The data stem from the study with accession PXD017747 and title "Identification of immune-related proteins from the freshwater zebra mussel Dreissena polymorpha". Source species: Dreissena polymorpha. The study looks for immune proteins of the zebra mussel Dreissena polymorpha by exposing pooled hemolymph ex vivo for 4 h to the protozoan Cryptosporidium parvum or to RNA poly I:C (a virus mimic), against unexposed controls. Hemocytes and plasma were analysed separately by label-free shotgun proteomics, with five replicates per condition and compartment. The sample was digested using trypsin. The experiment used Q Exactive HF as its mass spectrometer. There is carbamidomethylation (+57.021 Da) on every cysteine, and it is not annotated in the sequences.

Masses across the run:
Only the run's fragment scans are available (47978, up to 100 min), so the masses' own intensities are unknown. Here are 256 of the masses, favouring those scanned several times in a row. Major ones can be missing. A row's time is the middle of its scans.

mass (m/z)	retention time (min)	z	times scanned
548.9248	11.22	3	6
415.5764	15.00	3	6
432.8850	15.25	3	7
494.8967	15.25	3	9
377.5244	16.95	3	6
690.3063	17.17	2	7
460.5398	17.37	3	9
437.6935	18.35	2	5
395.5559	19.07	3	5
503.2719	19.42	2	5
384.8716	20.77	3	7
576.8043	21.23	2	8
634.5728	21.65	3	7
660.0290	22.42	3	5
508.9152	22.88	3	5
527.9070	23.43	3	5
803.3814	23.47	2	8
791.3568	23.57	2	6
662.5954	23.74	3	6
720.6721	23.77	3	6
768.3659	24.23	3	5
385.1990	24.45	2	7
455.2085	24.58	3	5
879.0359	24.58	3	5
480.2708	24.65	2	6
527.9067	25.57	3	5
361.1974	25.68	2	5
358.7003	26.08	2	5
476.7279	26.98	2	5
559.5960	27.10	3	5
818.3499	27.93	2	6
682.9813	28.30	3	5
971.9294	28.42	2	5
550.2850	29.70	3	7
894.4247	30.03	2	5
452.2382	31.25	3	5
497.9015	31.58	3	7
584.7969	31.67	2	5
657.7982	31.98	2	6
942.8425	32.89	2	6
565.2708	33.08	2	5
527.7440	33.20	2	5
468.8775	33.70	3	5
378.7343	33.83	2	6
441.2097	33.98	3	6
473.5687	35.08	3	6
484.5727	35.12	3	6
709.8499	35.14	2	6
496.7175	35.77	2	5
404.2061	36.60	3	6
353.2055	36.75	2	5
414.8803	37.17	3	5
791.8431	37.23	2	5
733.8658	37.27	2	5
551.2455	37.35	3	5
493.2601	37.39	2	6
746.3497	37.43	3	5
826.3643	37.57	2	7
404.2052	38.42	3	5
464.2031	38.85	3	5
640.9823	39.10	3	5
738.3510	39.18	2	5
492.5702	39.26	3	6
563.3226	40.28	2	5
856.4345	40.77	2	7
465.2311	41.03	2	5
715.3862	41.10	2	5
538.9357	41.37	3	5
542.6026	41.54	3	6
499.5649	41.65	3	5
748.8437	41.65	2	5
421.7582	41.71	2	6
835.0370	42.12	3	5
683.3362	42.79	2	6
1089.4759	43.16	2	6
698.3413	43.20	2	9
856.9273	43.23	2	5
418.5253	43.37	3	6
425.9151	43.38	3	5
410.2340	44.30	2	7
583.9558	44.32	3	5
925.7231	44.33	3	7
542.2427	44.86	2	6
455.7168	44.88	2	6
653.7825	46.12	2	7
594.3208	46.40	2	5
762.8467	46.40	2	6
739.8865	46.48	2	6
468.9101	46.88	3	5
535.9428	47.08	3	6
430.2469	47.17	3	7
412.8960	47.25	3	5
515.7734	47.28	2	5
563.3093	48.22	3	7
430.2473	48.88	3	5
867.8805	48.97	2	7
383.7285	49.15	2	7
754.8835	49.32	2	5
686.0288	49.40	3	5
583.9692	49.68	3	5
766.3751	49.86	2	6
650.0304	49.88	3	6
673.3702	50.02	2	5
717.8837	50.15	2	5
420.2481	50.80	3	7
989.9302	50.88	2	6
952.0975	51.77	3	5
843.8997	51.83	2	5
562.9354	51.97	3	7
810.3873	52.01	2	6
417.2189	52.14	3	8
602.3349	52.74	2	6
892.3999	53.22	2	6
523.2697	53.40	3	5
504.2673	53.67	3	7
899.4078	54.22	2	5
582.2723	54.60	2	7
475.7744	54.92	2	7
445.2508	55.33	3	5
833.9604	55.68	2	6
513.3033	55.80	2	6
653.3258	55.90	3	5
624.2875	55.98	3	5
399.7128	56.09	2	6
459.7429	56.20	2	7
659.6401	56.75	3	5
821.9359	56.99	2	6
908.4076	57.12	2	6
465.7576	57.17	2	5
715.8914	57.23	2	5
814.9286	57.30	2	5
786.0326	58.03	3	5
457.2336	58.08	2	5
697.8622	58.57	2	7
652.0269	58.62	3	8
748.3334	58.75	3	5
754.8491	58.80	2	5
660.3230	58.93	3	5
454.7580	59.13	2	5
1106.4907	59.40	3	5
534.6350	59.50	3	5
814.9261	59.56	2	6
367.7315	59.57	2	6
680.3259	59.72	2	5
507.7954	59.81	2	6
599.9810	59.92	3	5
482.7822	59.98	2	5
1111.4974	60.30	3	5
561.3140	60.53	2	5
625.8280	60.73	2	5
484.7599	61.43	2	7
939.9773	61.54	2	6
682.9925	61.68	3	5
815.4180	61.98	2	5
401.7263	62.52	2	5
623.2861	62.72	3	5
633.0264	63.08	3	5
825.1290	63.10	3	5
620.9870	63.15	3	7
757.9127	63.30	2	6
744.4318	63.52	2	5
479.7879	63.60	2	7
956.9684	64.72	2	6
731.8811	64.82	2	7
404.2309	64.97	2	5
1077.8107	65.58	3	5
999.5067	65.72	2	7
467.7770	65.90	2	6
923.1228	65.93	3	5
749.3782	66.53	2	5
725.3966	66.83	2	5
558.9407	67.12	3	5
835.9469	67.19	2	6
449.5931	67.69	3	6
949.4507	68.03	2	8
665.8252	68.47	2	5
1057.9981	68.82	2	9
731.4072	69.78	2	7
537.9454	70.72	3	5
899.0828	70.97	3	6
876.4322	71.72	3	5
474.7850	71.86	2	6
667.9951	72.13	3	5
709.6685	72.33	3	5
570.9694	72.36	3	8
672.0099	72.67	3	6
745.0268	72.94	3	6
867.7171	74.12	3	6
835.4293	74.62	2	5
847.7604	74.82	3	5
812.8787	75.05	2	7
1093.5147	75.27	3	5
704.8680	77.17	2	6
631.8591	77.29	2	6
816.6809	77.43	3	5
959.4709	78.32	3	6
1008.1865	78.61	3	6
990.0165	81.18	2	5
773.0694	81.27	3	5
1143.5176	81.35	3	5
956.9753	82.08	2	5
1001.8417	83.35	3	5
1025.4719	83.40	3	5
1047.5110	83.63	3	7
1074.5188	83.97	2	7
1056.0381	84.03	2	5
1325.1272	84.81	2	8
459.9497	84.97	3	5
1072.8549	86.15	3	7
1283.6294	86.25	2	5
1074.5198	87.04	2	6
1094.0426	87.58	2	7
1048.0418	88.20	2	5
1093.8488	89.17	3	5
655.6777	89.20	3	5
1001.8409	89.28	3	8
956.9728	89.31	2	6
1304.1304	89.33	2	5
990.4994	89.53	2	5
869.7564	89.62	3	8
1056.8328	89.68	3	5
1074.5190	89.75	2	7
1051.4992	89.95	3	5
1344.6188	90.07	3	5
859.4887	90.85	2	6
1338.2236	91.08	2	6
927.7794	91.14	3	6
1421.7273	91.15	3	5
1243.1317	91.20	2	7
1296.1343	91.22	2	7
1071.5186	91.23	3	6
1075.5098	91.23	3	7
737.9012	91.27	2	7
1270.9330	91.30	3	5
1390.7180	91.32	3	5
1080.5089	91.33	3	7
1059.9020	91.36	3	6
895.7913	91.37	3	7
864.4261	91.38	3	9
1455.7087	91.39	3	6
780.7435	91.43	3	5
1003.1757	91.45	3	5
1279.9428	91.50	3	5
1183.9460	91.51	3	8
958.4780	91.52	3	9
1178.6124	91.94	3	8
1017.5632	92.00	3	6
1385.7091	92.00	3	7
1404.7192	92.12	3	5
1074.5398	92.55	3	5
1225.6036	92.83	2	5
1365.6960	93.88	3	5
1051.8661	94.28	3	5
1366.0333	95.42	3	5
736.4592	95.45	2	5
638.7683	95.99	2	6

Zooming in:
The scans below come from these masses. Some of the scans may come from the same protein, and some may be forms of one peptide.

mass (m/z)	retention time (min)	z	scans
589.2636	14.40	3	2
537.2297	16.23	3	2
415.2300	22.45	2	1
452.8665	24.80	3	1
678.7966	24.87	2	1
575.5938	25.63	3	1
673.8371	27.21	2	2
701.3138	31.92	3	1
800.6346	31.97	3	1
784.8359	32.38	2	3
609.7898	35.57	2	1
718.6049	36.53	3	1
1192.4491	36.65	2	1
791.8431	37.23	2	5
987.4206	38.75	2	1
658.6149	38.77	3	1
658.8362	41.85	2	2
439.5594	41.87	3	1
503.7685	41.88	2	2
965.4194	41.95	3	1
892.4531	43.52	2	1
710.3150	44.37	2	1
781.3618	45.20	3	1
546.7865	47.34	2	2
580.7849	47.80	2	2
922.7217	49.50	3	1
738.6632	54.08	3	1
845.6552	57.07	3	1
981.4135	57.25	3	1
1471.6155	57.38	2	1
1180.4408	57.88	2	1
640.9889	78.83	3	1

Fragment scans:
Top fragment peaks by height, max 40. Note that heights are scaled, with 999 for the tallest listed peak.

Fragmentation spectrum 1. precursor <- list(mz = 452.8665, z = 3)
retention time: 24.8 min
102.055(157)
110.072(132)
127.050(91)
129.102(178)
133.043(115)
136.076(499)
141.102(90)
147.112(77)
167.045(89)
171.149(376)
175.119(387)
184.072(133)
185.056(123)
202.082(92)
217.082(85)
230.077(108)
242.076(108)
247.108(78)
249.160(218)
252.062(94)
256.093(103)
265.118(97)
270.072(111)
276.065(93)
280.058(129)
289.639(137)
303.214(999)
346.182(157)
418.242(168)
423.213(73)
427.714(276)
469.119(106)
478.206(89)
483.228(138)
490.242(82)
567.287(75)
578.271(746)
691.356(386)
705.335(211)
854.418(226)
Candidate: NDGSEYICDKR - 0.99
Protein: Uncharacterized protein (DPMN_031324, A0A9D4RH80)
Fragment assignments: 102.055 = immonium E | 133.043 = immonium C(cam) | 136.076 = immonium Y | 175.119 = y1 | 202.082 = a2 | 217.082 = int SE | 230.077 = b2 | 270.072 = b3-NH3 | 276.065 = int CD | 289.639 = y4^2 | 303.214 = y2 | 346.182 = y5^2 | 418.242 = y3 | 427.714 = y6^2 | 483.228 = y7-H2O^2 | 578.271 = y4 | 691.356 = y5 | 854.418 = y6

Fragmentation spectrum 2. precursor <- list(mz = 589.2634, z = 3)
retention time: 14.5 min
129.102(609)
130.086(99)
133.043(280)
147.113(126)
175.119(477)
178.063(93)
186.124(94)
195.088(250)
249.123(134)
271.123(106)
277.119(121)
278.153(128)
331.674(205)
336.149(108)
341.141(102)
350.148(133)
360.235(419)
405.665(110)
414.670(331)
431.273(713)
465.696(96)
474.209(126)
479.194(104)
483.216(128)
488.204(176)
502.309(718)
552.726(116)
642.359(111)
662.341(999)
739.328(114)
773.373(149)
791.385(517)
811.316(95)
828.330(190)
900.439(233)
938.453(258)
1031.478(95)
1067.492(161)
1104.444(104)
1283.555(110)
Candidate: CKGHSEEFECAAGKR - 0.98
Protein: Uncharacterized protein (DPMN_031324, A0A9D4RH80)
Fragment assignments: 133.043 = a1 | 175.119 = y1 | 186.124 = int KG | 195.088 = int GH | 249.123 = int EF-CO | 271.123 = b2-H2O | 277.119 = int EF | 331.674 = y6^2 | 341.141 = b6-H2O^2 | 350.148 = b6^2 | 360.235 = y3 | 405.665 = b7-H2O^2 | 414.670 = b7^2 | 431.273 = y4 | 479.194 = b8-H2O^2 | 483.216 = b4 | 488.204 = b8^2 | 502.309 = y5 | 552.726 = b9^2 | 662.341 = y6 | 739.328 = y13^2 | 773.373 = y7-H2O | 791.385 = y7 | 828.330 = b7 | 938.453 = y8 | 1067.492 = y9 | 1104.444 = b9

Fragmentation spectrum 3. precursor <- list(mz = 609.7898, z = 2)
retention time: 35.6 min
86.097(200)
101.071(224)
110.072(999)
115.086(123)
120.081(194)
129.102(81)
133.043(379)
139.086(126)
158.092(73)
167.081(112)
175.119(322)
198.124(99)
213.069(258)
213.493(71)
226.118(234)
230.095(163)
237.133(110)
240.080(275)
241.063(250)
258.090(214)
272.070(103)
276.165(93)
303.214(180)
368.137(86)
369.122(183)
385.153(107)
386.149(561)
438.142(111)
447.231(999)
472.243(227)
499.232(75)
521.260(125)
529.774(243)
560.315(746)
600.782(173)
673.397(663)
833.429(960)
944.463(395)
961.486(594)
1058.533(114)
Candidate: CPQCLIGNTR - 0.99
Protein: Uncharacterized protein (DPMN_031324, A0A9D4RH80)
Fragment assignments: 86.097 = immonium L/I | 101.071 = immonium Q | 133.043 = a1 | 158.092 = y1-NH3 | 175.119 = y1 | 198.124 = int PQ-CO | 226.118 = int PQ | 230.095 = a2 | 240.080 = b2-H2O | 258.090 = b2 | 276.165 = y2 | 368.137 = b3-H2O | 369.122 = b3-NH3 | 386.149 = b3 | 447.231 = y4 | 472.243 = y8-H2O^2 | 499.232 = int PQCL | 521.260 = y9-NH3^2 | 529.774 = y9^2 | 560.315 = y5 | 600.782 = prec-H2O^2 | 673.397 = y6 | 833.429 = y7 | 944.463 = y8-NH3 | 961.486 = y8 | 1058.533 = y9

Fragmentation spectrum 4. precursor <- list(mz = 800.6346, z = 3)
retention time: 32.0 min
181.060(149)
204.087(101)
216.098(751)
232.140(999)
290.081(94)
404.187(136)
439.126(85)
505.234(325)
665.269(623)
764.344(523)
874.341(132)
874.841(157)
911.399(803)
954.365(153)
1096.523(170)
Candidate: SQM(ox)ECSCDCEGRFACTGDGR selected as M+1 - 0.90
Protein: Uncharacterized protein (DPMN_031324, A0A9D4RH80)
Fragment assignments: 216.098 = b2 | 232.140 = y2 | 290.081 = int EC | 404.187 = y4 | 505.234 = y5 | 665.269 = y6 | 874.341 = y15^2 | 874.841 = y15^2 isotope | 954.365 = y16^2

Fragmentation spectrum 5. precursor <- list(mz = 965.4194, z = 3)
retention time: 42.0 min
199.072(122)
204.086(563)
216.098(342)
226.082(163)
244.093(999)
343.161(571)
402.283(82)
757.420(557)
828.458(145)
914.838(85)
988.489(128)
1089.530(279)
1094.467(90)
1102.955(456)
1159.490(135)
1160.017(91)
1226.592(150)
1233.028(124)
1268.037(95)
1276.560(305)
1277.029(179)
Candidate: NEVSFICACQCNGQHTCAPEEVRK - 0.90
Protein: Uncharacterized protein (DPMN_031324, A0A9D4RH80)
Fragment assignments: 216.098 = a2 | 226.082 = b2-H2O | 244.093 = b2 | 343.161 = b3 | 402.283 = y3 | 757.420 = y6 | 828.458 = y7 | 988.489 = y8 | 1089.530 = y9 | 1102.955 = y18^2 | 1159.490 = y19^2 | 1226.592 = y10 | 1233.028 = y20^2 | 1268.037 = y21-NH3^2 | 1276.560 = y21^2

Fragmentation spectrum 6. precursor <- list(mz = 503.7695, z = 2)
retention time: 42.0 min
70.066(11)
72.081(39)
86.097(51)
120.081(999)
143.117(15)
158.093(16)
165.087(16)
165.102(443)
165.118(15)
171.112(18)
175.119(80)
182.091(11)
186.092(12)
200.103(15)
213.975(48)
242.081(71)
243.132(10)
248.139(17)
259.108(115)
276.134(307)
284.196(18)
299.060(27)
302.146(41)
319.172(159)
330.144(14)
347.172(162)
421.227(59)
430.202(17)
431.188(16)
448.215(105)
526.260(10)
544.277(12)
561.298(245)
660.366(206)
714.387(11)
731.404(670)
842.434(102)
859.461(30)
Candidate: FQAVLEGSR - 0.99
Protein: Uncharacterized protein (DPMN_031324, A0A9D4RH80)
Fragment assignments: 72.081 = immonium V | 86.097 = immonium L/I | 120.081 = immonium F | 143.117 = int AV-CO | 158.093 = y1-NH3 | 171.112 = int AV | 175.119 = y1 | 200.103 = int QA | 243.132 = int LE | 248.139 = a2 | 259.108 = b2-NH3 | 276.134 = b2 | 284.196 = int AVL | 302.146 = y3-NH3 | 319.172 = y3 | 330.144 = b3-NH3 | 347.172 = b3 | 421.227 = y8-H2O^2 | 430.202 = y4-H2O | 431.188 = y4-NH3 | 448.215 = y4 | 544.277 = y5-NH3 | 561.298 = y5 | 660.366 = y6 | 731.404 = y7 | 842.434 = y8-NH3 | 859.461 = y8

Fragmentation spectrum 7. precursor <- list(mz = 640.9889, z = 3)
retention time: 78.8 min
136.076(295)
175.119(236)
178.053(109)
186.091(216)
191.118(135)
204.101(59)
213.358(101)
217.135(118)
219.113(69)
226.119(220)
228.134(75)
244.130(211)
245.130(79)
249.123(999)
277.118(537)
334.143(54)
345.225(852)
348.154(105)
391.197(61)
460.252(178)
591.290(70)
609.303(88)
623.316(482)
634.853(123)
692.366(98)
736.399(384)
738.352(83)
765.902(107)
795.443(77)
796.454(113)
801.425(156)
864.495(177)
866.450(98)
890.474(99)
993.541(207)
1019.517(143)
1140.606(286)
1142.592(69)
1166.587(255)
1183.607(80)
Candidate: none found

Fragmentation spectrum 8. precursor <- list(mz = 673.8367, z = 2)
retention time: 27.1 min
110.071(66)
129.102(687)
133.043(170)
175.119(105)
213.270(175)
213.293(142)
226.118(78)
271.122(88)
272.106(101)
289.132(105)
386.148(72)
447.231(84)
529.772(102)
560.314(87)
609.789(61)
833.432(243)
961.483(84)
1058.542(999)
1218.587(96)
Against scan 3, the neutral mass is about 128.09 Da heavier. Shared peaks include scan 3's y1, y4, y5, y7, y8, y9 and y9^2.
Candidate: KCPQCLIGNTR - 0.99
Protein: Uncharacterized protein (DPMN_031324, A0A9D4RH80)
Fragment assignments: 133.043 = immonium C(cam) | 175.119 = y1 | 226.118 = int PQ | 271.122 = b2-H2O | 272.106 = b2-NH3 | 289.132 = b2 | 386.148 = int CPQ | 447.231 = y4 | 529.772 = y9^2 | 560.314 = y5 | 609.789 = y10^2 | 833.432 = y7 | 961.483 = y8 | 1058.542 = y9 | 1218.587 = y10

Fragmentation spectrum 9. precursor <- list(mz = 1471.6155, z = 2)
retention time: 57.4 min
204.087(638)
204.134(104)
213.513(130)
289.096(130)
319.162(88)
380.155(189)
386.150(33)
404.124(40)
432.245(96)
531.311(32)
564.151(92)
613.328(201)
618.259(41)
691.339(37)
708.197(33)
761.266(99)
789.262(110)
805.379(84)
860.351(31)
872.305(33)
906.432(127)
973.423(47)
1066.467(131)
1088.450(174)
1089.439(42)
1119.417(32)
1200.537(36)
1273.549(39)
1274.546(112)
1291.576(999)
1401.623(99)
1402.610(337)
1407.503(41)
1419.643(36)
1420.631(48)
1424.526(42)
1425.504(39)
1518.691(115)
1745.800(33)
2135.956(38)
Candidate: CQCDGSVTCENIVQPQCTNCVIDGK - 0.99
Protein: Uncharacterized protein (DPMN_031324, A0A9D4RH80)
Fragment assignments: 204.134 = y2 | 289.096 = b2 | 319.162 = y3 | 386.150 = int PQC | 404.124 = int QCD | 432.245 = y4 | 531.311 = y5 | 564.151 = b4 | 691.339 = y6 | 708.197 = b6 | 761.266 = int PQCTNC | 789.262 = b7-H2O | 805.379 = y7 | 906.432 = y8 | 1066.467 = y9 | 1273.549 = y11-H2O | 1274.546 = y11-NH3 | 1291.576 = y11 | 1401.623 = y12-H2O | 1402.610 = y12-NH3 | 1407.503 = b12-NH3 | 1419.643 = y12 | 1424.526 = b12 | 1518.691 = y13 | 1745.800 = y15 | 2135.956 = y18

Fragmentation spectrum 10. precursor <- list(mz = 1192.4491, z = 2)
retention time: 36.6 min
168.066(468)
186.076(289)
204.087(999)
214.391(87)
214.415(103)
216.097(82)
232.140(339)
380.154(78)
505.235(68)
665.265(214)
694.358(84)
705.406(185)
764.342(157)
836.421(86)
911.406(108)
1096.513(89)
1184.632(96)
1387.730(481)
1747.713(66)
Candidate: SQMECSCDCEGRFACTGDGR selected as M+1 - 0.90
Protein: Uncharacterized protein (DPMN_031324, A0A9D4RH80)
Fragment assignments: 216.097 = b2 | 232.140 = y2 | 505.235 = y5 | 665.265 = y6

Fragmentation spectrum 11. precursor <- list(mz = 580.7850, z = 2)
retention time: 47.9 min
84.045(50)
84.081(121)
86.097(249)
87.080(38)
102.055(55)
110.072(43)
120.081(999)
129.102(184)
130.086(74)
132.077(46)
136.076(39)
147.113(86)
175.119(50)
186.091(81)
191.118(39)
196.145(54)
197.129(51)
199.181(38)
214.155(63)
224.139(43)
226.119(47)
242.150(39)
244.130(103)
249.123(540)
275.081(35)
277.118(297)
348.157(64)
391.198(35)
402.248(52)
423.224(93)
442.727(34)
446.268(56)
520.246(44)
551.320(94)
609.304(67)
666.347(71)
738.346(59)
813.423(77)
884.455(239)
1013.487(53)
Candidate: FEAFDKFEK - 0.99
Protein: Uncharacterized protein (DPMN_031324, A0A9D4RH80)
Fragment assignments: 84.045 = immonium E-H2O | 84.081 = immonium K-NH3 | 102.055 = immonium E | 120.081 = immonium F | 129.102 = y1-H2O | 130.086 = y1-NH3 | 147.113 = y1 | 244.130 = int DK | 249.123 = a2 | 277.118 = b2 | 348.157 = b3 | 391.198 = int FDK | 423.224 = y3 | 442.727 = y7^2 | 551.320 = y4 | 666.347 = y5 | 738.346 = b6 | 884.455 = y7 | 1013.487 = y8

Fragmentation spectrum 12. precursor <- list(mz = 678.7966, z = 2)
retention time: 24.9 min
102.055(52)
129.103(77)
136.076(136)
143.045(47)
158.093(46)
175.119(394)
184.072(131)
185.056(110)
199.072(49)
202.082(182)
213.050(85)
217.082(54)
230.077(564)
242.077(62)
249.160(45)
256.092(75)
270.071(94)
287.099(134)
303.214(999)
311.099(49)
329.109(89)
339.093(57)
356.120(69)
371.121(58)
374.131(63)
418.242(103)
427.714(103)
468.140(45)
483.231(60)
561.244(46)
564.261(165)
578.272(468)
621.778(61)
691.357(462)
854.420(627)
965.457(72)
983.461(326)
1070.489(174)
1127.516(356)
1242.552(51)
The same neutral mass as scan 1, in a different charge state and at about the same time. Shared peaks include that scan's b2, y1, y2, y3, y4, y5, y6 and y6^2.
Candidate: NDGSEYICDKR - 0.99
Protein: Uncharacterized protein (DPMN_031324, A0A9D4RH80)
Fragment assignments: 102.055 = immonium E | 136.076 = immonium Y | 158.093 = y1-NH3 | 175.119 = y1 | 199.072 = int SE-H2O | 202.082 = a2 | 213.050 = b2-NH3 | 217.082 = int SE | 230.077 = b2 | 270.071 = b3-NH3 | 287.099 = b3 | 303.214 = y2 | 356.120 = b4-H2O | 374.131 = b4 | 418.242 = y3 | 427.714 = y6^2 | 483.231 = y7-H2O^2 | 561.244 = y4-NH3 | 564.261 = y9^2 | 578.272 = y4 | 621.778 = y10^2 | 691.357 = y5 | 854.420 = y6 | 965.457 = y7-H2O | 983.461 = y7 | 1070.489 = y8 | 1127.516 = y9 | 1242.552 = y10

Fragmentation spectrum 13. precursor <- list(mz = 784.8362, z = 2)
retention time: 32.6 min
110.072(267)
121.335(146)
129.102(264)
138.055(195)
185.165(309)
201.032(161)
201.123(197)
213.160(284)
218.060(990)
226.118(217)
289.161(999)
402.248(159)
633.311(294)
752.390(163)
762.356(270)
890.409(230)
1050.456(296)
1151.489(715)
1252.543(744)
Candidate: GCVTTCQECAIGGR - 0.99
Protein: Uncharacterized protein (DPMN_031324, A0A9D4RH80)
Fragment assignments: 201.123 = int VT | 218.060 = b2 | 289.161 = y3 | 402.248 = y4 | 633.311 = y6 | 762.356 = y7 | 890.409 = y8 | 1050.456 = y9 | 1151.489 = y10 | 1252.543 = y11

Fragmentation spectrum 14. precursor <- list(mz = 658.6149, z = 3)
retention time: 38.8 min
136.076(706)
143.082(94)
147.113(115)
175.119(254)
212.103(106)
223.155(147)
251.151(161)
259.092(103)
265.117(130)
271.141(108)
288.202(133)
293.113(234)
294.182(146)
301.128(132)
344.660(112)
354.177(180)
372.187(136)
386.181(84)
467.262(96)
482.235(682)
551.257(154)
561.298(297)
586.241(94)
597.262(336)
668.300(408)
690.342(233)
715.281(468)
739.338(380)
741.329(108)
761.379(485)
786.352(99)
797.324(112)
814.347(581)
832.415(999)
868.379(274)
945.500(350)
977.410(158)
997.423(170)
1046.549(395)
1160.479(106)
Candidate: HYNNGEVYEEAADGSYR - 0.99
Protein: Uncharacterized protein (DPMN_031324, A0A9D4RH80)
Fragment assignments: 136.076 = immonium Y | 175.119 = y1 | 259.092 = int EE | 265.117 = int YE-CO | 293.113 = int YE | 301.128 = b2 | 482.235 = y4 | 586.241 = b5 | 597.262 = y5 | 668.300 = y6 | 715.281 = b6 | 739.338 = y7 | 786.352 = a7 | 797.324 = b7-NH3 | 814.347 = b7 | 868.379 = y8 | 977.410 = b8 | 997.423 = y9 | 1160.479 = y10
Probably mixed in: AAQTLAAEGSEIR, charge 2, m/z 658.84; its peaks: 143.082 = b2 | 271.141 = b3 | 288.202 = y2 | 372.187 = b4 | 561.298 = y5 | 690.342 = y6 | 761.379 = y7 | 832.415 = y8 | 945.500 = y9 | 1046.549 = y10

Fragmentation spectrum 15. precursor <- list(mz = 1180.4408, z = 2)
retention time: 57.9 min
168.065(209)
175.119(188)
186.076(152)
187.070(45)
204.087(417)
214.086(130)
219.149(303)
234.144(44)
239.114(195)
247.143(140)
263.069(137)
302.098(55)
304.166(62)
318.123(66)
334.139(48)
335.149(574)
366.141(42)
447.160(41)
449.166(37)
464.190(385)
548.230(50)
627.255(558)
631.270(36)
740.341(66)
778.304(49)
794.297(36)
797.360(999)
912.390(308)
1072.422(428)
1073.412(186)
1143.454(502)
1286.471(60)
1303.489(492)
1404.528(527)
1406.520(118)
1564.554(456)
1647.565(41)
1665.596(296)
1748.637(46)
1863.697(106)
Candidate: unidentified

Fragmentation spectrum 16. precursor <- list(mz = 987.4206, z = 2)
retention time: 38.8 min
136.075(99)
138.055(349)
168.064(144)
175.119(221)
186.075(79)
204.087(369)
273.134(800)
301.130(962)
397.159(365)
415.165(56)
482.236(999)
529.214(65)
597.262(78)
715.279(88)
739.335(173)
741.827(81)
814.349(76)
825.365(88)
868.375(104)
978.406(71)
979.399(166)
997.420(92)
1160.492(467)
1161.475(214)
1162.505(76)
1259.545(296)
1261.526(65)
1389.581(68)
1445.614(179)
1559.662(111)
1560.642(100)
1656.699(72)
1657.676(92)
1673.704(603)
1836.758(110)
The same neutral mass as scan 14, in a different charge state and at about the same time. Recurring here: scan 14's b7, y1, y4, y5, y7, y8, y9 and y10.
Candidate: HYNNGEVYEEAADGSYR - 0.99
Protein: Uncharacterized protein (DPMN_031324, A0A9D4RH80)
Fragment assignments: 136.075 = immonium Y | 175.119 = y1 | 273.134 = a2 | 301.130 = b2 | 397.159 = b3-H2O | 482.236 = y4 | 529.214 = b4 | 597.262 = y5 | 715.279 = b6 | 739.335 = y7 | 814.349 = b7 | 868.375 = y8 | 978.406 = prec-H2O^2 | 979.399 = y9-H2O | 997.420 = y9 | 1160.492 = y10 | 1259.545 = y11 | 1445.614 = y13 | 1559.662 = y14 | 1673.704 = y15 | 1836.758 = y16

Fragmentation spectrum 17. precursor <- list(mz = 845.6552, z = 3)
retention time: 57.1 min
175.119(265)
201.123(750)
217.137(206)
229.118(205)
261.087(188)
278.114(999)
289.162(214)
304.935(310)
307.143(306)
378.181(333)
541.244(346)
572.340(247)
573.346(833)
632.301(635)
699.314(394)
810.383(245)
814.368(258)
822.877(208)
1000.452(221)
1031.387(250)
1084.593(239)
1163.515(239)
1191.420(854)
Candidate: YNYQGVDMNCVCGCDGTYACK - 0.90
Protein: Uncharacterized protein (DPMN_031324, A0A9D4RH80)
Fragment assignments: 261.087 = b2-NH3 | 278.114 = b2 | 307.143 = y2 | 378.181 = y3 | 541.244 = y4 | 699.314 = y6 | 1031.387 = y9 | 1191.420 = y10

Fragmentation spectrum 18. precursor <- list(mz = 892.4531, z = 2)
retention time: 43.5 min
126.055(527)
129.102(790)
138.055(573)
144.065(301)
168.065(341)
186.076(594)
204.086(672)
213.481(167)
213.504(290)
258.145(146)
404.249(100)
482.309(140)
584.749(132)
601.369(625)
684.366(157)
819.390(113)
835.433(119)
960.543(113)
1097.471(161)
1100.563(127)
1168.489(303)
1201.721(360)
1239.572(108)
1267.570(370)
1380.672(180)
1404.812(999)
Candidate: DYRGNTQFDAVIKEK - 0.90
Protein: Uncharacterized protein (DPMN_031324, A0A9D4RH80)
Fragment assignments: 129.102 = y1-H2O | 258.145 = y2-H2O | 404.249 = y3 | 584.749 = b10^2 | 819.390 = b14^2 | 1097.471 = b9 | 1168.489 = b10 | 1239.572 = a11 | 1267.570 = b11 | 1380.672 = b12

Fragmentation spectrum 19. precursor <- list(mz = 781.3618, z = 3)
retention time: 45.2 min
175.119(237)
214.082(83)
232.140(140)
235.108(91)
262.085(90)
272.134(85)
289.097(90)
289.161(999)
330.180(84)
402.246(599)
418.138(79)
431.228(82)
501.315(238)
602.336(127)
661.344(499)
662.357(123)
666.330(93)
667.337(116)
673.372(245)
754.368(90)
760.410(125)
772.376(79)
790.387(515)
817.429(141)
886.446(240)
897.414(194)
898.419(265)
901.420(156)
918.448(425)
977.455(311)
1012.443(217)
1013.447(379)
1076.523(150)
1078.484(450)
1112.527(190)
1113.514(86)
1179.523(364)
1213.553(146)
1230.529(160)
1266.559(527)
Candidate: KVCTLASGCVSTCQECVIGGR - 0.99
Protein: Uncharacterized protein (DPMN_031324, A0A9D4RH80)
Fragment assignments: 175.119 = y1 | 232.140 = y2 | 262.085 = int CT | 272.134 = y3-NH3 | 289.097 = int CQ | 289.161 = y3 | 402.246 = y4 | 418.138 = int CQE | 501.315 = y5 | 602.336 = b5 | 661.344 = y6 | 673.372 = b6 | 760.410 = b7 | 772.376 = y7-H2O | 790.387 = y7 | 817.429 = b8 | 901.420 = y8-NH3 | 918.448 = y8 | 977.455 = b9 | 1076.523 = b10 | 1078.484 = y9 | 1179.523 = y10 | 1266.559 = y11

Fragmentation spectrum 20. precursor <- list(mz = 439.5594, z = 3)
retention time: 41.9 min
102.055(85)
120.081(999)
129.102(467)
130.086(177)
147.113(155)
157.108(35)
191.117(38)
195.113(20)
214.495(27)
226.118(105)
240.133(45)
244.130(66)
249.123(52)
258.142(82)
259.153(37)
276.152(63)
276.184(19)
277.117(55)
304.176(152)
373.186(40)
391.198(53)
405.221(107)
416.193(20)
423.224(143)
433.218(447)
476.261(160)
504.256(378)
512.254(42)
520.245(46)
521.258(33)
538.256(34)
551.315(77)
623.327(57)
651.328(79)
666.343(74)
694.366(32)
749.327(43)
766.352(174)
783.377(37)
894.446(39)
Compared with scan 11, the neutral mass is about 156.10 Da heavier. Shared peaks include that scan's y1, y3, y4 and y5. Shifted by that mass: scan 11's b2 to 433.218 (b3 here), b3 to 504.256 (b4 here), b6 to 894.446 (b7 here).
Candidate: RFEAFDKFEK - 0.99
Protein: Uncharacterized protein (DPMN_031324, A0A9D4RH80)
Fragment assignments: 102.055 = immonium E | 120.081 = immonium F | 129.102 = y1-H2O | 130.086 = y1-NH3 | 147.113 = y1 | 244.130 = int DK | 249.123 = int FE-CO | 258.142 = y2-H2O | 276.152 = y2 | 276.184 = a2 | 277.117 = int FE | 304.176 = b2 | 391.198 = int FDK | 405.221 = a3 | 416.193 = b3-NH3 | 423.224 = y3 | 433.218 = b3 | 476.261 = a4 | 504.256 = b4 | 512.254 = b8-H2O^2 | 521.258 = b8^2 | 551.315 = y4 | 623.327 = a5 | 651.328 = b5 | 666.343 = y5 | 749.327 = b6-NH3 | 766.352 = b6 | 894.446 = b7

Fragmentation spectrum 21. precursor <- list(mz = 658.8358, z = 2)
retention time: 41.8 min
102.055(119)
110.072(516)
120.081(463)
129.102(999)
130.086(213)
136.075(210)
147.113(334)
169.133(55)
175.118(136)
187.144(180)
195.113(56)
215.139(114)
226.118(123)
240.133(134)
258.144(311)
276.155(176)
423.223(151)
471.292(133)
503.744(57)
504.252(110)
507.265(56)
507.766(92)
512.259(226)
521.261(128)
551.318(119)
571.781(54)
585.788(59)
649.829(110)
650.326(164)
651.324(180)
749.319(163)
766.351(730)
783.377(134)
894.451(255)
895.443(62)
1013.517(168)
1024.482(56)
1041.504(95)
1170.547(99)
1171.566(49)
The same neutral mass as scan 20, at another charge and at about the same time. Shared peaks include that scan's b5, b6, b7, b8^2, y1, y2, y3 and y4.
Candidate: RFEAFDKFEK - 0.99
Protein: Uncharacterized protein (DPMN_031324, A0A9D4RH80)
Fragment assignments: 102.055 = immonium E | 120.081 = immonium F | 129.102 = y1-H2O | 130.086 = y1-NH3 | 147.113 = y1 | 258.144 = y2-H2O | 276.155 = y2 | 423.223 = y3 | 504.252 = b4 | 512.259 = b8-H2O^2 | 521.261 = b8^2 | 551.318 = y4 | 571.781 = y9-H2O^2 | 585.788 = b9^2 | 649.829 = prec-H2O^2 | 650.326 = prec-NH3^2 | 651.324 = b5 | 749.319 = b6-NH3 | 766.351 = b6 | 894.451 = b7 | 1013.517 = a8 | 1024.482 = b8-NH3 | 1041.504 = b8 | 1170.547 = b9

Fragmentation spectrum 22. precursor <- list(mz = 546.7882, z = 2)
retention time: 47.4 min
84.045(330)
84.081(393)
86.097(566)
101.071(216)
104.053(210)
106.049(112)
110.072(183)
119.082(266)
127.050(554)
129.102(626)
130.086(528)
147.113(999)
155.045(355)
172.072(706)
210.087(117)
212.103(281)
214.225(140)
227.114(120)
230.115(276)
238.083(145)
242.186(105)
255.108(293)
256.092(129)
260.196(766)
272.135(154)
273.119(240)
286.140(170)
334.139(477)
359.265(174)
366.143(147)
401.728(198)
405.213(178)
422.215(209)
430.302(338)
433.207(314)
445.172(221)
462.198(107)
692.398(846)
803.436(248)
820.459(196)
Candidate: GNTQFDAVIK - 0.99
Protein: Uncharacterized protein (DPMN_031324, A0A9D4RH80)
Fragment assignments: 84.045 = immonium Q-NH3 | 84.081 = immonium K-NH3 | 86.097 = immonium L/I | 101.071 = immonium Q | 129.102 = y1-H2O | 130.086 = y1-NH3 | 147.113 = y1 | 155.045 = b2-NH3 | 172.072 = b2 | 212.103 = int TQ-H2O | 230.115 = int TQ | 242.186 = y2-H2O | 255.108 = b3-H2O | 256.092 = b3-NH3 | 260.196 = y2 | 273.119 = b3 | 286.140 = int DAV | 334.139 = int FDA | 359.265 = y3 | 401.728 = y7-H2O^2 | 430.302 = y4 | 433.207 = int FDAV | 462.198 = int QFDA | 692.398 = y6 | 803.436 = y7-NH3 | 820.459 = y7

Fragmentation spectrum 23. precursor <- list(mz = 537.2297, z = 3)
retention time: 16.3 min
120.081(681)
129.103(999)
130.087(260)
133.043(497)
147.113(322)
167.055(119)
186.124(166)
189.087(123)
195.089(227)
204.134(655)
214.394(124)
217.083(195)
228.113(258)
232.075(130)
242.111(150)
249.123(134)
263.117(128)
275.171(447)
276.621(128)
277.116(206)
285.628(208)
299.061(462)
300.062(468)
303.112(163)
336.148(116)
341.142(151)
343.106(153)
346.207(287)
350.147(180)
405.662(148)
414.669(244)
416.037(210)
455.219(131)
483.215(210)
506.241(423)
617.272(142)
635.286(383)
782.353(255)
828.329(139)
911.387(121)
Compared with scan 2, this peptide measures about 156.10 Da lighter. Shared peaks include that scan's b4, b6^2, b7 and b7^2. Shifted by that mass: scan 2's y3 to 204.134 (y2 here), y4 to 275.171 (y3 here), y5 to 346.207 (y4 here), y6 to 506.241 (y5 here), y7 to 635.286 (y6 here).
Candidate: CKGHSEEFECAAGK - 0.99
Protein: Uncharacterized protein (DPMN_031324, A0A9D4RH80)
Fragment assignments: 120.081 = immonium F | 129.103 = y1-H2O | 130.087 = y1-NH3 | 133.043 = a1 | 147.113 = y1 | 186.124 = y2-H2O | 189.087 = int SE-CO | 195.089 = int GH | 204.134 = y2 | 217.083 = int SE | 232.075 = int CA | 242.111 = b4^2 | 275.171 = y3 | 276.621 = b5-H2O^2 | 277.116 = b5-NH3^2 | 285.628 = b5^2 | 303.112 = int CAA | 341.142 = b6-H2O^2 | 346.207 = y4 | 350.147 = b6^2 | 405.662 = b7-H2O^2 | 414.669 = b7^2 | 455.219 = a4 | 483.215 = b4 | 506.241 = y5 | 617.272 = y6-H2O | 635.286 = y6 | 782.353 = y7 | 828.329 = b7 | 911.387 = y8

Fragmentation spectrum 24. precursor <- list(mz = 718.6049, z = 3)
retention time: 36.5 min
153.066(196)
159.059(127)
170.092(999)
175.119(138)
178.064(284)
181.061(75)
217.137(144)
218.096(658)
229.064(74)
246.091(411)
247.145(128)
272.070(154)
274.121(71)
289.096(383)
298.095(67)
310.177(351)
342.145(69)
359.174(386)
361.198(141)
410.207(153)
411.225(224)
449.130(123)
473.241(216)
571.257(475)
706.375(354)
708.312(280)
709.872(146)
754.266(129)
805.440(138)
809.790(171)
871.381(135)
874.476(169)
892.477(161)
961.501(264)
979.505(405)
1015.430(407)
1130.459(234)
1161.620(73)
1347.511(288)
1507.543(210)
Candidate: NMLCQCGCDGSYHCTYK - 0.99
Protein: Uncharacterized protein (DPMN_031324, A0A9D4RH80)
Fragment assignments: 218.096 = a2 | 229.064 = b2-NH3 | 246.091 = b2 | 274.121 = int LC | 289.096 = int CQ | 310.177 = y2 | 342.145 = b3-NH3 | 359.174 = b3 | 411.225 = y3 | 449.130 = int CQC | 571.257 = y4 | 708.312 = y5 | 809.790 = y13-NH3^2 | 871.381 = y6 | 1015.430 = y8 | 1130.459 = y9 | 1347.511 = y11 | 1507.543 = y12

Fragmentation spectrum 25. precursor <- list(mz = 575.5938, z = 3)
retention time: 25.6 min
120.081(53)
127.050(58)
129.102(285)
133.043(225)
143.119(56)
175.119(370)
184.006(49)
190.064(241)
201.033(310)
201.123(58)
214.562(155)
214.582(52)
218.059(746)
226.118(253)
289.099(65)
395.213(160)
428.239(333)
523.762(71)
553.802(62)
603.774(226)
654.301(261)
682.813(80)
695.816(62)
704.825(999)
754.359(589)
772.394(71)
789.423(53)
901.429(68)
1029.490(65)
Candidate: GCVTTCQECAIGGRR - 0.99
Protein: Uncharacterized protein (DPMN_031324, A0A9D4RH80)
Fragment assignments: 133.043 = immonium C(cam) | 175.119 = y1 | 190.064 = a2 | 201.123 = int VT | 218.059 = b2 | 289.099 = int CQ | 395.213 = y7^2 | 428.239 = y4-NH3 | 523.762 = y9^2 | 603.774 = y10^2 | 654.301 = y11^2 | 695.816 = y12-H2O^2 | 704.825 = y12^2 | 754.359 = y13^2 | 772.394 = y7-NH3 | 901.429 = y8-NH3 | 1029.490 = y9-NH3

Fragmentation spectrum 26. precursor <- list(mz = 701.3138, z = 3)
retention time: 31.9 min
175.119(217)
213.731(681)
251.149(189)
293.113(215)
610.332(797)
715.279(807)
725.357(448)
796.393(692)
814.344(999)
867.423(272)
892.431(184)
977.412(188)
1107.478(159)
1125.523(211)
Relative to scan 16, this peptide measures about 128.09 Da heavier. Shared peaks include scan 16's b6 and b7. Moved by the same mass: scan 16's y4 to 610.332 (y5 here), y5 to 725.357 (y6 here), y7 to 867.423 (y8 here), y9 to 1125.523 (y10 here).
Candidate: HYNNGEVYEEAADGSYRK - 0.90
Protein: Uncharacterized protein (DPMN_031324, A0A9D4RH80)
Fragment assignments: 293.113 = int YE | 610.332 = y5 | 715.279 = b6 | 725.357 = y6 | 796.393 = y7 | 814.344 = b7 | 867.423 = y8 | 977.412 = b8 | 1125.523 = y10

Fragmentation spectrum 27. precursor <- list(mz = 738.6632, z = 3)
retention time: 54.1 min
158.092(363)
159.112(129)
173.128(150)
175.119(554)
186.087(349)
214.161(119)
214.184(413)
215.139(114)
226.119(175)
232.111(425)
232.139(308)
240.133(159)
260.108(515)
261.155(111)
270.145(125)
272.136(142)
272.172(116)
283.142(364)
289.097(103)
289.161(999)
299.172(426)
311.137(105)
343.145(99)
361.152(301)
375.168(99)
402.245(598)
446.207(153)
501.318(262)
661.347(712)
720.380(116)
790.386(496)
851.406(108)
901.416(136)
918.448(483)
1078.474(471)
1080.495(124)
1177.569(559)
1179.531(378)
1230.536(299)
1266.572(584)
Against scan 19, this peptide measures about 128.10 Da lighter. Recurring here: that scan's y4, y5, y6, y7, y8, y9, y10 and y11.
Candidate: VCTLASGCVSTCQECVIGGR - 0.99
Protein: Uncharacterized protein (DPMN_031324, A0A9D4RH80)
Fragment assignments: 158.092 = y1-NH3 | 175.119 = y1 | 215.139 = int TL | 232.111 = a2 | 232.139 = y2 | 260.108 = b2 | 272.136 = y3-NH3 | 289.097 = int CQ | 289.161 = y3 | 343.145 = b3-H2O | 361.152 = b3 | 375.168 = int CTL | 402.245 = y4 | 446.207 = int CTLA | 501.318 = y5 | 661.347 = y6 | 790.386 = y7 | 901.416 = y8-NH3 | 918.448 = y8 | 1078.474 = y9 | 1179.531 = y10 | 1266.572 = y11

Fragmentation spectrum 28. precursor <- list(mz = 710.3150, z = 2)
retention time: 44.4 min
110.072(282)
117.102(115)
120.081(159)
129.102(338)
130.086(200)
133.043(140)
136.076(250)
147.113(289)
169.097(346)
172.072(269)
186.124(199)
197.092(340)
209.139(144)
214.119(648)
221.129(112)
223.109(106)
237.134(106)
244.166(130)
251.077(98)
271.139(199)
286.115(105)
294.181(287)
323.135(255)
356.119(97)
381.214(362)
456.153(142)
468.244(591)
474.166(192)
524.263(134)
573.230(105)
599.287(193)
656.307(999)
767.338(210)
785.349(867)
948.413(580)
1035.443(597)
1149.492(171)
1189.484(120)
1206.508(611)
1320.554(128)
Candidate: VNGNSYEGMSSFK - 0.99
Protein: Uncharacterized protein (DPMN_031324, A0A9D4RH80)
Fragment assignments: 120.081 = immonium F | 129.102 = y1-H2O | 130.086 = y1-NH3 | 136.076 = immonium Y | 147.113 = y1 | 172.072 = int NG | 186.124 = a2 | 197.092 = b2-NH3 | 214.119 = b2 | 271.139 = b3 | 286.115 = int NGN | 294.181 = y2 | 381.214 = y3 | 468.244 = y4 | 599.287 = y5 | 656.307 = y6 | 767.338 = y7-H2O | 785.349 = y7 | 948.413 = y8 | 1035.443 = y9 | 1149.492 = y10 | 1189.484 = y11-NH3 | 1206.508 = y11 | 1320.554 = y12

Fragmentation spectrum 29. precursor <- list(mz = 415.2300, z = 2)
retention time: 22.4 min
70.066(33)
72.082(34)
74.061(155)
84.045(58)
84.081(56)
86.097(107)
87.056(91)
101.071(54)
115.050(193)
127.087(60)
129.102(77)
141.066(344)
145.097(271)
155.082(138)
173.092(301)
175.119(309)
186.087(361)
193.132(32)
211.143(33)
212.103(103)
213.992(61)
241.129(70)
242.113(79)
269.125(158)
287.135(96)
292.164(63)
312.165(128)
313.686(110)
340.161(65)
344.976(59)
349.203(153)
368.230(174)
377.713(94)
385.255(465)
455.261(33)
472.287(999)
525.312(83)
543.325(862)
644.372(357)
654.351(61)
Candidate: GGATASPLR - 0.99
Protein: Uncharacterized protein (DPMN_031324, A0A9D4RH80)
Fragment assignments: 70.066 = immonium P | 74.061 = immonium T | 86.097 = immonium L/I | 87.056 = a2 | 115.050 = b2 | 145.097 = int AT-CO | 155.082 = int AT-H2O | 173.092 = int AT | 175.119 = y1 | 186.087 = b3 | 211.143 = int PL | 269.125 = b4-H2O | 287.135 = b4 | 313.686 = y6-H2O^2 | 340.161 = b5-H2O | 349.203 = y7-H2O^2 | 368.230 = y3-NH3 | 377.713 = y8-H2O^2 | 385.255 = y3 | 455.261 = y4-NH3 | 472.287 = y4 | 525.312 = y5-H2O | 543.325 = y5 | 644.372 = y6

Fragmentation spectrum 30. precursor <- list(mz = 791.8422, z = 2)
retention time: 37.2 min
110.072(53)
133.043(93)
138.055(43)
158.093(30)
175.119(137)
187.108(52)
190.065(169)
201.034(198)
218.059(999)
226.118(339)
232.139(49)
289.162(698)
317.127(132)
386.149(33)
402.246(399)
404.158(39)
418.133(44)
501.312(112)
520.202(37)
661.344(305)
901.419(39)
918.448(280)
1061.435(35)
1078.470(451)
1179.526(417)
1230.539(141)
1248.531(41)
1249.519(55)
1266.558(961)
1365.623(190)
Compared with scan 27, this peptide measures about 631.30 Da lighter. Recurring here: scan 27's y3, y4, y5, y6, y8, y9, y10 and y11.
Candidate: GCVSTCQECVIGGR - 0.99
Protein: Uncharacterized protein (DPMN_031324, A0A9D4RH80)
Fragment assignments: 133.043 = immonium C(cam) | 158.093 = y1-NH3 | 175.119 = y1 | 187.108 = int VS | 190.065 = a2 | 218.059 = b2 | 232.139 = y2 | 289.162 = y3 | 317.127 = b3 | 386.149 = b4-H2O | 402.246 = y4 | 404.158 = b4 | 501.312 = y5 | 661.344 = y6 | 901.419 = y8-NH3 | 918.448 = y8 | 1061.435 = y9-NH3 | 1078.470 = y9 | 1179.526 = y10 | 1248.531 = y11-H2O | 1249.519 = y11-NH3 | 1266.558 = y11 | 1365.623 = y12

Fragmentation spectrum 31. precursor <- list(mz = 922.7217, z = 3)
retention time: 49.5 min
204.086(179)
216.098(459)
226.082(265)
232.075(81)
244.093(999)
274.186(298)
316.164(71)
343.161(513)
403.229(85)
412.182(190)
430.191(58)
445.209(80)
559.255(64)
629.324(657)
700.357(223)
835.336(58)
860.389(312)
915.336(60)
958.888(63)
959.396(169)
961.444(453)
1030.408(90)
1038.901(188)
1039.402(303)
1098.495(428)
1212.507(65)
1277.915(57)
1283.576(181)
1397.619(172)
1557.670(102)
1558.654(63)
Against scan 5, the neutral mass is about 128.09 Da lighter. Recurring here: scan 5's b2 and b3. Shifted by that mass: scan 5's y3 to 274.186 (y2 here), y6 to 629.324 (y5 here), y7 to 700.357 (y6 here), y8 to 860.389 (y7 here), y9 to 961.444 (y8 here).
Candidate: NEVSFICACQCNGQHTCAPEEVR - 0.99
Protein: Uncharacterized protein (DPMN_031324, A0A9D4RH80)
Fragment assignments: 216.098 = a2 | 226.082 = b2-H2O | 232.075 = int CA | 244.093 = b2 | 274.186 = y2 | 343.161 = b3 | 403.229 = y3 | 412.182 = b4-H2O | 430.191 = b4 | 559.255 = b5-H2O | 629.324 = y5 | 700.357 = y6 | 860.389 = y7 | 958.888 = y16^2 | 961.444 = y8 | 1038.901 = y17^2 | 1039.402 = y17^2 isotope | 1098.495 = y9 | 1212.507 = y20^2 | 1283.576 = y11 | 1397.619 = y12

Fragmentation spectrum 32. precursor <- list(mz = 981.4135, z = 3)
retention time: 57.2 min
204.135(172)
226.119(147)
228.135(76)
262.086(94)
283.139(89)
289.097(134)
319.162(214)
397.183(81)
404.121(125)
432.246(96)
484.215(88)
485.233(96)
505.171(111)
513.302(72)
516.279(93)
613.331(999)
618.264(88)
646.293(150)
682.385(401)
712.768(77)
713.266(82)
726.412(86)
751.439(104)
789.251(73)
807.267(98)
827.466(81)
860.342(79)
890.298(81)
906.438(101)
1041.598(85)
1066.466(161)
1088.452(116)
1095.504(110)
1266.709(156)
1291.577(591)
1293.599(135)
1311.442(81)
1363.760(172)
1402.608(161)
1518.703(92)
The same neutral mass as scan 9, in a different charge state and at about the same time. The peaks in common include scan 9's b2, y2, y3, y4, y8, y9, y11 and y13.
Candidate: CQCDGSVTCENIVQPQCTNCVIDGK - 0.90
Protein: Uncharacterized protein (DPMN_031324, A0A9D4RH80)
Fragment assignments: 204.135 = y2 | 289.097 = b2 | 319.162 = y3 | 404.121 = int QCD | 432.246 = y4 | 505.171 = int TCEN | 513.302 = y5-H2O | 646.293 = y11^2 | 906.438 = y8 | 1066.466 = y9 | 1291.577 = y11 | 1311.442 = b11 | 1402.608 = y12-NH3 | 1518.703 = y13
Probably mixed in: GVDKLCYGTTPGQNSPPQTLTLPPNSAK, charge 3, m/z 981.16; its peaks: 516.279 = y5 | 613.331 = y6 | 726.412 = y7 | 827.466 = y8 | 1041.598 = y10 | 1266.709 = y12 | 1363.760 = y13

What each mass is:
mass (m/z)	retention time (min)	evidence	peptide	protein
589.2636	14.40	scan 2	CKGHSEEFECAAGKR	Uncharacterized protein (A0A9D4RH80)
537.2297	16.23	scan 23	CKGHSEEFECAAGK	Uncharacterized protein (A0A9D4RH80)
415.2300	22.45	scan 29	GGATASPLR	Uncharacterized protein (A0A9D4RH80)
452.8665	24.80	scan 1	NDGSEYICDKR	Uncharacterized protein (A0A9D4RH80)
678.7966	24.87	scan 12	NDGSEYICDKR	Uncharacterized protein (A0A9D4RH80)
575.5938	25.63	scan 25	GCVTTCQECAIGGRR	Uncharacterized protein (A0A9D4RH80)
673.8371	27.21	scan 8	KCPQCLIGNTR	Uncharacterized protein (A0A9D4RH80)
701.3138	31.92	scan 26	HYNNGEVYEEAADGSYRK	Uncharacterized protein (A0A9D4RH80)
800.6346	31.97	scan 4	SQM(ox)ECSCDCEGRFACTGDGR selected as M+1	Uncharacterized protein (A0A9D4RH80)
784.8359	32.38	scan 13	GCVTTCQECAIGGR	Uncharacterized protein (A0A9D4RH80)
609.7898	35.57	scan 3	CPQCLIGNTR	Uncharacterized protein (A0A9D4RH80)
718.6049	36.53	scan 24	NMLCQCGCDGSYHCTYK	Uncharacterized protein (A0A9D4RH80)
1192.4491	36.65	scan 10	SQMECSCDCEGRFACTGDGR selected as M+1	Uncharacterized protein (A0A9D4RH80)
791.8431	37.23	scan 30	GCVSTCQECVIGGR	Uncharacterized protein (A0A9D4RH80)
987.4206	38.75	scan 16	HYNNGEVYEEAADGSYR	Uncharacterized protein (A0A9D4RH80)
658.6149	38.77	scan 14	HYNNGEVYEEAADGSYR	Uncharacterized protein (A0A9D4RH80)
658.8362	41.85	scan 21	RFEAFDKFEK	Uncharacterized protein (A0A9D4RH80)
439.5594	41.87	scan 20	RFEAFDKFEK	Uncharacterized protein (A0A9D4RH80)
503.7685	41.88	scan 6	FQAVLEGSR	Uncharacterized protein (A0A9D4RH80)
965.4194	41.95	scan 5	NEVSFICACQCNGQHTCAPEEVRK	Uncharacterized protein (A0A9D4RH80)
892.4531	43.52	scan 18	DYRGNTQFDAVIKEK	Uncharacterized protein (A0A9D4RH80)
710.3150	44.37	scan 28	VNGNSYEGMSSFK	Uncharacterized protein (A0A9D4RH80)
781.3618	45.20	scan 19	KVCTLASGCVSTCQECVIGGR	Uncharacterized protein (A0A9D4RH80)
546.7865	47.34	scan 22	GNTQFDAVIK	Uncharacterized protein (A0A9D4RH80)
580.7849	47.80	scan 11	FEAFDKFEK	Uncharacterized protein (A0A9D4RH80)
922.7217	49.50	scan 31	NEVSFICACQCNGQHTCAPEEVR	Uncharacterized protein (A0A9D4RH80)
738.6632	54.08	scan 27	VCTLASGCVSTCQECVIGGR	Uncharacterized protein (A0A9D4RH80)
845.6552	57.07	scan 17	YNYQGVDMNCVCGCDGTYACK	Uncharacterized protein (A0A9D4RH80)
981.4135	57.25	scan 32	CQCDGSVTCENIVQPQCTNCVIDGK	Uncharacterized protein (A0A9D4RH80)
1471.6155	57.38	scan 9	CQCDGSVTCENIVQPQCTNCVIDGK	Uncharacterized protein (A0A9D4RH80)
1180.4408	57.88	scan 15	not assigned	-
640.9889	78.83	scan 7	not assigned	-

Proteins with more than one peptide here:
- Scans 1, 2, 3, 4, 5, 6, 8, 9, 10, 11, 12, 13, 14, 16, 17, 18, 19, 20, 21, 22, 23, 24, 25, 26, 27, 28, 29, 30, 31 and 32: 25 peptides of Uncharacterized protein (DPMN_031324, A0A9D4RH80). These scans cover residues 954-968, 981-1014, 1103-1145, 1162-1171, 1220-1237, 1241-1265, 1278-1311, 1318-1326, 1368-1376, 1399-1419, 1434-1453 and 1733-1747 of its 3067 residues.